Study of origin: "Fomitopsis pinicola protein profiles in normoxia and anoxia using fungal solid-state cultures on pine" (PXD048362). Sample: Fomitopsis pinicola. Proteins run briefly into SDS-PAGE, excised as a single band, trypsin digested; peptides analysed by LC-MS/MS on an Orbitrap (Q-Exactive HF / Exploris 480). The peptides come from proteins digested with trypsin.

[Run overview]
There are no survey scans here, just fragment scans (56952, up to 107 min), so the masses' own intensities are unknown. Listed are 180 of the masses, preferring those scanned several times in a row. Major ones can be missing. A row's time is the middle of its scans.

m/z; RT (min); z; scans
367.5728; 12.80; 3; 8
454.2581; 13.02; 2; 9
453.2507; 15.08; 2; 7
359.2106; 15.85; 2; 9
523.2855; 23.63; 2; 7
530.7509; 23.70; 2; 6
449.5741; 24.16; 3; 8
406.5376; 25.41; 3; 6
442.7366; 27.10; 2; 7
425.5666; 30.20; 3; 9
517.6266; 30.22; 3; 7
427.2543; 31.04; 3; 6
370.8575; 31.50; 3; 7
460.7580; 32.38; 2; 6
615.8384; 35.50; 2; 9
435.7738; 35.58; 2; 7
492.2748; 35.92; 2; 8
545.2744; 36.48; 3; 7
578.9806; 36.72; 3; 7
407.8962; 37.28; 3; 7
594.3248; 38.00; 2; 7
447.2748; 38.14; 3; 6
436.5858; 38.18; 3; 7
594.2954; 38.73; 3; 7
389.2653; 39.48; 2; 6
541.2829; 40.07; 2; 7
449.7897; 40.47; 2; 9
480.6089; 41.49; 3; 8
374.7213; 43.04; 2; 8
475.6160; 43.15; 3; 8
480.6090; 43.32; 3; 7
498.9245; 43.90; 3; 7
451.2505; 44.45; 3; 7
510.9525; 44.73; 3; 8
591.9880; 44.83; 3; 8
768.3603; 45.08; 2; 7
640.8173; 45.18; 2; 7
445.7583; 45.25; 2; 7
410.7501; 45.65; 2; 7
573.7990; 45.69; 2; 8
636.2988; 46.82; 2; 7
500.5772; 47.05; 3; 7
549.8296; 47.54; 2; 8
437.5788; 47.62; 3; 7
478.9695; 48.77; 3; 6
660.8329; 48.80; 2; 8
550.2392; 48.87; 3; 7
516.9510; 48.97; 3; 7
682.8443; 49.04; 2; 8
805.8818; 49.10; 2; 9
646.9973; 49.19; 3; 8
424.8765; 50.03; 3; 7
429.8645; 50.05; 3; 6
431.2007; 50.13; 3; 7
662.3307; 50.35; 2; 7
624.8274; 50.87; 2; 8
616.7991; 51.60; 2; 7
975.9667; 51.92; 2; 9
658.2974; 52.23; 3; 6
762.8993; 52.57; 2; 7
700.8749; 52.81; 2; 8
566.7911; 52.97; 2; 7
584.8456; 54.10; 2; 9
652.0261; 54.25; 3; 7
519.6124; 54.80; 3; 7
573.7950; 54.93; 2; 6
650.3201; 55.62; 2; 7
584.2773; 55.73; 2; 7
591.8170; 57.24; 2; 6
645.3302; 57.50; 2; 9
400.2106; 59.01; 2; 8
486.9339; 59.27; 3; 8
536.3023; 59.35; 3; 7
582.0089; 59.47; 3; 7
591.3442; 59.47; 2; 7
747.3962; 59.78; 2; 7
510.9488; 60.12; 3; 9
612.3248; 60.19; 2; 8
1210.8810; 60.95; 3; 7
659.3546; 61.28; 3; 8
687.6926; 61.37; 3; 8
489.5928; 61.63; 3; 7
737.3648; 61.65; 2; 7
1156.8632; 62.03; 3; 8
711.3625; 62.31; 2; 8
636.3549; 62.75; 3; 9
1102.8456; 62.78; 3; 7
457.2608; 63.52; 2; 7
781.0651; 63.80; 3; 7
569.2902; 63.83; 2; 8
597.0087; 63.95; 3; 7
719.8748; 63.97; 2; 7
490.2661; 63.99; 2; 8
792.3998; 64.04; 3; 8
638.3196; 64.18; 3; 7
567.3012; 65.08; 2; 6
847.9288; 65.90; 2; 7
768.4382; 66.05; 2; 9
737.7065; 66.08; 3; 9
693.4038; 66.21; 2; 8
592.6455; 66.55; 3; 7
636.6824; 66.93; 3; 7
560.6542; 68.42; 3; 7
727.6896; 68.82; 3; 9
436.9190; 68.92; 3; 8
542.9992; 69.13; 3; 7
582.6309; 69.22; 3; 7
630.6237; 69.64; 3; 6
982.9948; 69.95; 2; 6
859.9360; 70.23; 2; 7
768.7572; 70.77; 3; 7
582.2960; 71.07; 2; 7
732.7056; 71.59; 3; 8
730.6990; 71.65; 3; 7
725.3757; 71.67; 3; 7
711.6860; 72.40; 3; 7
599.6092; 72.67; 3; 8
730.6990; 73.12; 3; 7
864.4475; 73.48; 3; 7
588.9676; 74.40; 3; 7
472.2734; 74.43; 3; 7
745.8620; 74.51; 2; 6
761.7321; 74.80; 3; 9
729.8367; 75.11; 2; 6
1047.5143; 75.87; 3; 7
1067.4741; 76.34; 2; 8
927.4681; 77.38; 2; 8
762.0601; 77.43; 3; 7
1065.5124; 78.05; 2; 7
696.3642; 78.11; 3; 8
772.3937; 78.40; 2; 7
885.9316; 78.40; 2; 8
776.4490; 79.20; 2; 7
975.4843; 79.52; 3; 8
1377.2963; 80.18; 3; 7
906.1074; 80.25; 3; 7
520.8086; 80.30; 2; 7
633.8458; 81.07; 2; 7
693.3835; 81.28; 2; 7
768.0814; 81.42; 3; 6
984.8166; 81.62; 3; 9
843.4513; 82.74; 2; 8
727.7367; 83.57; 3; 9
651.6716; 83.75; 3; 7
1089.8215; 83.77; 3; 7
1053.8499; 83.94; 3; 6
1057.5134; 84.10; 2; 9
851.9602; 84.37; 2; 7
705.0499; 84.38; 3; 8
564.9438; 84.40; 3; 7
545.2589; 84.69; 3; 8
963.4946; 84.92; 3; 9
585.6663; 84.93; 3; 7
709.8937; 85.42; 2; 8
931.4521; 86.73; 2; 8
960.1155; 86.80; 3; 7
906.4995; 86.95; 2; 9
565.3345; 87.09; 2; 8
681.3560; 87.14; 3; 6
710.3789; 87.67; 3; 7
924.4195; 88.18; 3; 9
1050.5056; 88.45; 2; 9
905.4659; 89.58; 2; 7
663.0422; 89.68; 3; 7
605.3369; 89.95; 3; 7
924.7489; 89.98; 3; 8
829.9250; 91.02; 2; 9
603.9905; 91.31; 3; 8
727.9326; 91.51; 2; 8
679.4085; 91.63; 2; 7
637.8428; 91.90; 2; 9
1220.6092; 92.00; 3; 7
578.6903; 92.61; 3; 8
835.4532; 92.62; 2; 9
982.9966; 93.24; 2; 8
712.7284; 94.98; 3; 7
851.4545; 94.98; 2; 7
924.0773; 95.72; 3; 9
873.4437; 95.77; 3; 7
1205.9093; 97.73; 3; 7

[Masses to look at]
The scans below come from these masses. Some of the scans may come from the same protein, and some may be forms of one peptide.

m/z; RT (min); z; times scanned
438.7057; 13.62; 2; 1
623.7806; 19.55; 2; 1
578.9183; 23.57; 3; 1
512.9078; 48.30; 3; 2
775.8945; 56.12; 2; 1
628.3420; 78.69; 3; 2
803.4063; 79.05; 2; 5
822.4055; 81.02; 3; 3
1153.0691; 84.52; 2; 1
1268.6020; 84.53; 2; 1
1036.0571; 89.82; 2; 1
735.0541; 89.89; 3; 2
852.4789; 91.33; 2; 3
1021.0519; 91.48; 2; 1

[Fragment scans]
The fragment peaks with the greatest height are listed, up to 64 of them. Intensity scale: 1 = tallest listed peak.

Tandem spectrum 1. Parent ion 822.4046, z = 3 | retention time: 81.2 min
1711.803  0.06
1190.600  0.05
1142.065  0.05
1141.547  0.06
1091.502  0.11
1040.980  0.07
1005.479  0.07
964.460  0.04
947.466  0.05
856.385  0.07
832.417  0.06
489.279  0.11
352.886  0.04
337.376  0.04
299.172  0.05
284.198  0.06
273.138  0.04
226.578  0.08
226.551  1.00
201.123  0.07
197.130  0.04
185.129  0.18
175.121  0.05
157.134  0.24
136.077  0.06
Labelled peaks: 175.121 y1; 489.279 y4; 832.417 y7; 856.385 y14^2+; 1040.980 y18^2+; 1091.502 y19^2+; 185.129 b2; 284.198 b3; 157.134 a2; 299.172 internal NAI
Top hit: ALVTANAIMNEFDKDDLDSVQR - good
Protein: Alpha-mannosidase (FOMPIDRAFT_129991, S8DQ91, Fomitopsis schrenkii)

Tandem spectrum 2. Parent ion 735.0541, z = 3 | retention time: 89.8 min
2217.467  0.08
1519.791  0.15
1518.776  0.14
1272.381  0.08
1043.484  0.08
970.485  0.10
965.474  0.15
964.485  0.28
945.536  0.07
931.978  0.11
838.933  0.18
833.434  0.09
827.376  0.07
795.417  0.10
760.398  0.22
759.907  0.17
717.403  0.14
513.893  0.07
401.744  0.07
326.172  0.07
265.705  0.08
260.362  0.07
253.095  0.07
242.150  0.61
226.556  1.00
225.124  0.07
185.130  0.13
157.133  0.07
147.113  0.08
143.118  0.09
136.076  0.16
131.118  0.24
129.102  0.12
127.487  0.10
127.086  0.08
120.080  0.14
Labelled peaks: 147.113 y1; 964.485 y8; 1518.776 y13; 759.907 y13^2+; 795.417 y14^2+; 838.933 y15^2+; 931.978 y16^2+; 242.150 b2; 129.102 y1-H2O; 225.124 b2-NH3; 326.172 internal PDL; 120.080 immonium F; 1519.791 y13 13C
Top hit: LQVWSAPDLTKPLFEEAMK - good
Protein: Alpha-mannosidase (FOMPIDRAFT_129991, S8DQ91, Fomitopsis schrenkii)

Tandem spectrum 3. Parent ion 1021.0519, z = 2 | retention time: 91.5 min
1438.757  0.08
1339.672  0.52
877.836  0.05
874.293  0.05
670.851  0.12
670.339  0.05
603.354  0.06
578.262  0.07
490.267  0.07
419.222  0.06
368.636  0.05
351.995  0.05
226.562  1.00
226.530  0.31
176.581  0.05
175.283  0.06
Labelled peaks: 1339.672 y12; 670.339 y12^2+; 1438.757 y13; 490.267 b5; 603.354 b6
Top hit: ALAAYLVPPEGESLVENLR - tentative
Protein: NAD(P)-binding protein (DAEQUDRAFT_702483, A0A165U0A1, Daedalea quercina), if the peptide is right

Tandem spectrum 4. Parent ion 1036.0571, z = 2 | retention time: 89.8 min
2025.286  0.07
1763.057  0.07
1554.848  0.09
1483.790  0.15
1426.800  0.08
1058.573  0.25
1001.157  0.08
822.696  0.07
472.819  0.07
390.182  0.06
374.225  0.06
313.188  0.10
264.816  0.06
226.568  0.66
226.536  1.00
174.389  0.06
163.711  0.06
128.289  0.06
Labelled peaks: 1058.573 y10; 1426.800 y14; 1483.790 y15; 1554.848 y16; 313.188 b3
Top hit: VVNFGAGPSALPVSVLEEASK - good
Protein: phosphoserine transaminase (FOMPIDRAFT_1126374, S8E013, Fomitopsis schrenkii)

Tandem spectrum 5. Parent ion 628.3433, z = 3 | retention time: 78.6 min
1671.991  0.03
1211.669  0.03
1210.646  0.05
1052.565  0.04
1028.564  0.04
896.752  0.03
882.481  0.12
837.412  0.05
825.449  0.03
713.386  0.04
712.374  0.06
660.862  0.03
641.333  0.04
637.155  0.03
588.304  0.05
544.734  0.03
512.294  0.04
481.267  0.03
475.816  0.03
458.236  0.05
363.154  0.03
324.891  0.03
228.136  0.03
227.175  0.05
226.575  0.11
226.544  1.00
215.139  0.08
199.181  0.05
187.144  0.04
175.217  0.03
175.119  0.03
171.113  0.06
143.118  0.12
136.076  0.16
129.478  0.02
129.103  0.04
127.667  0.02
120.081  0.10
Labelled peaks: 175.119 y1; 512.294 y4; 641.333 y5; 712.374 y6; 825.449 y7; 882.481 y8; 1052.565 y10; 1210.646 y12; 171.113 b2; 660.862 y13-H2O^2+; 143.118 a2; 228.136 internal GIG; 120.081 immonium F
Top hit: GLLNFQGTGIGIAELSHR - firm
Protein: phosphoserine transaminase (FOMPIDRAFT_1126374, S8E013, Fomitopsis schrenkii)

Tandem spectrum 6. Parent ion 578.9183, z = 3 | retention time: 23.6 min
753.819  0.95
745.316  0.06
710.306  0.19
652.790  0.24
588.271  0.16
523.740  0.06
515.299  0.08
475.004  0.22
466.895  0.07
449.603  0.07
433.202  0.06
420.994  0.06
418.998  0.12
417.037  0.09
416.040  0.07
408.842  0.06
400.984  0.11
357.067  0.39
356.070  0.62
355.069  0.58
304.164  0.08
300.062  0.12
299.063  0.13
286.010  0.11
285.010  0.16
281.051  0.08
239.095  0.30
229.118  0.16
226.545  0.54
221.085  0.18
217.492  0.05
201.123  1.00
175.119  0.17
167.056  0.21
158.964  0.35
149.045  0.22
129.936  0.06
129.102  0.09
Labelled peaks: -
Top hit: unassigned

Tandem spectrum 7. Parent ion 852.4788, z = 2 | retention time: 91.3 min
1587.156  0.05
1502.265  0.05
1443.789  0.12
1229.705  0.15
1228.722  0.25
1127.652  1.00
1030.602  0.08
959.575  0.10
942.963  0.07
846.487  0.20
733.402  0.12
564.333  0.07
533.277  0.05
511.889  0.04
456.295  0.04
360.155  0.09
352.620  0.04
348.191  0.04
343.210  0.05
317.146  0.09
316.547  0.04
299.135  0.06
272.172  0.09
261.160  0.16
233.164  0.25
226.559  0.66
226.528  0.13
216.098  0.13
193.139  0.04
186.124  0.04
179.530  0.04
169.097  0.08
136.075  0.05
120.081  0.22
Labelled peaks: 272.172 y2; 343.210 y3; 456.295 y4; 733.402 y6; 846.487 y7; 959.575 y8; 1030.602 y9; 1127.652 y10; 564.333 y10^2+; 1228.722 y11; 1443.789 y13; 261.160 b2; 348.191 b3; 233.164 a2; 169.097 internal PA; 216.098 internal SQ; 299.135 internal SQT-H2O; 317.146 internal SQT; 120.081 immonium F; 136.075 immonium Y
Top hit: FISQTPAILNYLAPR - tentative; FLSQTPAILNYLAPR - tentative
Mass alone cannot separate the I and L versions.
Protein: Glutathione S-transferase C-terminal-like protein (FOMPIDRAFT_161019, S8EAX0, Fomitopsis schrenkii)

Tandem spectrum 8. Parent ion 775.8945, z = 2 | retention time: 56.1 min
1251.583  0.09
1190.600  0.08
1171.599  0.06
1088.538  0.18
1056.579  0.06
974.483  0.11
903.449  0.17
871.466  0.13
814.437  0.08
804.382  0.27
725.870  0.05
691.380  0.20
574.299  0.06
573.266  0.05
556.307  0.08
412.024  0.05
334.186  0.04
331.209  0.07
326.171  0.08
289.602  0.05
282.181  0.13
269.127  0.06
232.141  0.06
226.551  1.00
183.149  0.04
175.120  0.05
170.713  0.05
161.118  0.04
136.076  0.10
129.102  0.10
Labelled peaks: 175.120 y1; 232.141 y2; 331.209 y3; 574.299 y5; 804.382 y7; 903.449 y8; 974.483 y9; 1088.538 y10; 1251.583 y11; 282.181 b3-H2O; 136.076 immonium Y
Top hit: VSLYNAVTEQDVGR - firm
Protein: phosphoserine transaminase (FOMPIDRAFT_1126374, S8E013, Fomitopsis schrenkii)

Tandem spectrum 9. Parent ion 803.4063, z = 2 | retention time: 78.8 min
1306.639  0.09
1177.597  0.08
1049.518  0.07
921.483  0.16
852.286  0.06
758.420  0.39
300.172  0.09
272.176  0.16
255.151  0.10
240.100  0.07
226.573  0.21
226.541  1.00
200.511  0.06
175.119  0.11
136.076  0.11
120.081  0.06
Labelled peaks: 175.119 y1; 758.420 y6; 921.483 y7; 1177.597 y9; 1306.639 y10; 300.172 b2; 272.176 a2; 120.081 immonium F; 136.076 immonium Y
Top hit: WLEQQYPPLFER - good
Protein: Alpha-mannosidase (FOMPIDRAFT_129991, S8DQ91, Fomitopsis schrenkii)

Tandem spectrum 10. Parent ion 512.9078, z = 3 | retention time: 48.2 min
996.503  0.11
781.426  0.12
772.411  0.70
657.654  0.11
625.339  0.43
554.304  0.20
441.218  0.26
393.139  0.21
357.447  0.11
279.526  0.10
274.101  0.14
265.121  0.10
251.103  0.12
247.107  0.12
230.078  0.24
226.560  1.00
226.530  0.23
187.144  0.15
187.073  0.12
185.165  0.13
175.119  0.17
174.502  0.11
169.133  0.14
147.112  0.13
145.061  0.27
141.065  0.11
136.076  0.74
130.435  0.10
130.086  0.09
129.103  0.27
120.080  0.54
Labelled peaks: 175.119 y1; 441.218 y3; 554.304 y4; 625.339 y5; 772.411 y6; 145.061 b2; 274.101 b3; 187.073 internal GE; 230.078 internal DN; 393.139 internal YDN; 120.080 immonium F; 136.076 immonium Y
Top hit: SGEYDNVFALHER - firm
Protein: Glutathione S-transferase C-terminal-like protein (FOMPIDRAFT_161019, S8EAX0, Fomitopsis schrenkii)

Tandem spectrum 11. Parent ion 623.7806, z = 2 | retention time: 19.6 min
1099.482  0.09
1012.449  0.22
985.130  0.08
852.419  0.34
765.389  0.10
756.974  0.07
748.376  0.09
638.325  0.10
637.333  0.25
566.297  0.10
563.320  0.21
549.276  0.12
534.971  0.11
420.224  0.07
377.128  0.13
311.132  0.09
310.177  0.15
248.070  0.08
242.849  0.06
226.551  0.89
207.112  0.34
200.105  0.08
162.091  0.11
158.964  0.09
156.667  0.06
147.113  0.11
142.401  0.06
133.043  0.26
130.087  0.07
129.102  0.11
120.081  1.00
Labelled peaks: 147.113 y1; 310.177 y2; 566.297 y4; 637.333 y5; 765.389 y6; 852.419 y7; 1012.449 y8; 1099.482 y9; 129.102 y1-H2O; 130.087 y1-NH3; 420.224 y3-H2O; 549.276 y4-NH3; 748.376 y6-NH3; 377.128 b3-H2O; 207.112 a2; 248.070 internal SC[Carbamidomethyl]; 120.081 immonium F; 133.043 immonium C(cam)
Top hit: FSC[Carbamidomethyl]SQAQQYK - firm
Protein: Alpha-mannosidase (FOMPIDRAFT_129991, S8DQ91, Fomitopsis schrenkii)

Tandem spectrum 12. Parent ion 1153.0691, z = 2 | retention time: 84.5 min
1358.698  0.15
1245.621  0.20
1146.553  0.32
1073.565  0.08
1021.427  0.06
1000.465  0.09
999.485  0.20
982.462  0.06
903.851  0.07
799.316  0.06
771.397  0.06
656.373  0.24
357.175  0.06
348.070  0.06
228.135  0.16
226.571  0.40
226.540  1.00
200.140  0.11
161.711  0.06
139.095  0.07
Labelled peaks: 656.373 y8; 771.397 y9; 999.485 y12; 1146.553 y13; 1245.621 y14; 1358.698 y15; 228.135 b2; 357.175 b3; 982.462 y12-NH3; 200.140 a2
Top hit: NLESSDTSLLVFGNGDGGGGPLAK - good
Protein: Alpha-mannosidase (FOMPIDRAFT_129991, S8DQ91, Fomitopsis schrenkii)

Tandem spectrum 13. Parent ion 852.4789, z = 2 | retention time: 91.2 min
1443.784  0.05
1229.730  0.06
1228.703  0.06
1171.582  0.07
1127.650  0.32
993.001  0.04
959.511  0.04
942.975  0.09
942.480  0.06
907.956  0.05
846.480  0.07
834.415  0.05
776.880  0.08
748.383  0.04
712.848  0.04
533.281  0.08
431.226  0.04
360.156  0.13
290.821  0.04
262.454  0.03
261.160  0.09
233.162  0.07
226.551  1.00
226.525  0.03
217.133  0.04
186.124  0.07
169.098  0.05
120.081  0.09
Labelled peaks: 846.480 y7; 1127.650 y10; 1228.703 y11; 1443.784 y13; 261.160 b2; 233.162 a2; 120.081 immonium F
Top hit: FISQTPAILNYLAPR - tentative; FLSQTPAILNYLAPR - tentative
Mass alone cannot separate the I and L versions.
Protein: Glutathione S-transferase C-terminal-like protein (FOMPIDRAFT_161019, S8EAX0, Fomitopsis schrenkii)

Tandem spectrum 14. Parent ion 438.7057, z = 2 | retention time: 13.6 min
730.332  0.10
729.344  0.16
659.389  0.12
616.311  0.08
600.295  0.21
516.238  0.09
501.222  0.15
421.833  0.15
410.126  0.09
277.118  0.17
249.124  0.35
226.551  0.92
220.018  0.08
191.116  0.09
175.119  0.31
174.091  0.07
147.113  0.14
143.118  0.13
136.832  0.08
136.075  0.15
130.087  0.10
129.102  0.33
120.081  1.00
Labelled peaks: 147.113 y1; 501.222 y4; 600.295 y5; 729.344 y6; 277.118 b2; 129.102 y1-H2O; 130.087 y1-NH3; 249.124 a2; 120.081 immonium F
Top hit: FEVC[Carbamidomethyl]GHK - good
Protein: Alpha-mannosidase (FOMPIDRAFT_129991, S8DQ91, Fomitopsis schrenkii)

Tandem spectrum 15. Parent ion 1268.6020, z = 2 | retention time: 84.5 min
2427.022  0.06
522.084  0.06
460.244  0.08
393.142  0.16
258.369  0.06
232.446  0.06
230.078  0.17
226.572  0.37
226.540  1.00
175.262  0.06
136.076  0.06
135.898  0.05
Labelled peaks: 460.244 y4; 230.078 b2; 393.142 b3; 136.076 immonium Y
Top hit: DNYVPEVSALDTSATGLEVDPDTK - tentative
Protein: 40S ribosomal protein S17 (FOMPIDRAFT_1025604, S8FB91, Fomitopsis schrenkii), if the peptide is right

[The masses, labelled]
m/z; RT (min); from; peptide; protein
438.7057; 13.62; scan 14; FEVC[Carbamidomethyl]GHK; Alpha-mannosidase (S8DQ91)
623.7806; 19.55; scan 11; FSC[Carbamidomethyl]SQAQQYK; Alpha-mannosidase (S8DQ91)
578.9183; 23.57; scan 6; unlabelled; -
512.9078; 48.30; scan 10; SGEYDNVFALHER; Glutathione S-transferase C-terminal-like protein (S8EAX0)
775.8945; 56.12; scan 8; VSLYNAVTEQDVGR; phosphoserine transaminase (S8E013)
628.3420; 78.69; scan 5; GLLNFQGTGIGIAELSHR; phosphoserine transaminase (S8E013)
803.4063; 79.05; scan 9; WLEQQYPPLFER; Alpha-mannosidase (S8DQ91)
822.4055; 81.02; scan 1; ALVTANAIMNEFDKDDLDSVQR; Alpha-mannosidase (S8DQ91)
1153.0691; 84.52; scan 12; NLESSDTSLLVFGNGDGGGGPLAK; Alpha-mannosidase (S8DQ91)
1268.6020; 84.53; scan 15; DNYVPEVSALDTSATGLEVDPDTK (uncertain); 40S ribosomal protein S17 (S8FB91), if the peptide is right
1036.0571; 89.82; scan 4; VVNFGAGPSALPVSVLEEASK; phosphoserine transaminase (S8E013)
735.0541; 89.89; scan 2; LQVWSAPDLTKPLFEEAMK; Alpha-mannosidase (S8DQ91)
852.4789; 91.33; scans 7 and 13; FISQTPAILNYLAPR (I or L uncertain); Glutathione S-transferase C-terminal-like protein (S8EAX0)
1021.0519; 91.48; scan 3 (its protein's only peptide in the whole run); ALAAYLVPPEGESLVENLR (uncertain); NAD(P)-binding protein (A0A165U0A1), if the peptide is right (rests on one peptide)

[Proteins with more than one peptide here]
- Scans 1, 2, 9, 11, 12 and 14: 6 peptides of Alpha-mannosidase (FOMPIDRAFT_129991, S8DQ91, Fomitopsis schrenkii). These scans cover residues 68-86, 244-265, 337-358, 487-510 and 918-924 of its 1120 residues.
- Scans 4, 5 and 8: 3 peptides of phosphoserine transaminase (FOMPIDRAFT_1126374, S8E013, Fomitopsis schrenkii). These scans cover residues 8-46 and 380-393 of its 407 residues.
- Scans 7, 10 and 13: 2 peptides of Glutathione S-transferase C-terminal-like protein (FOMPIDRAFT_161019, S8EAX0, Fomitopsis schrenkii). These scans cover residues 77-91 and 226-238 of its 272 residues.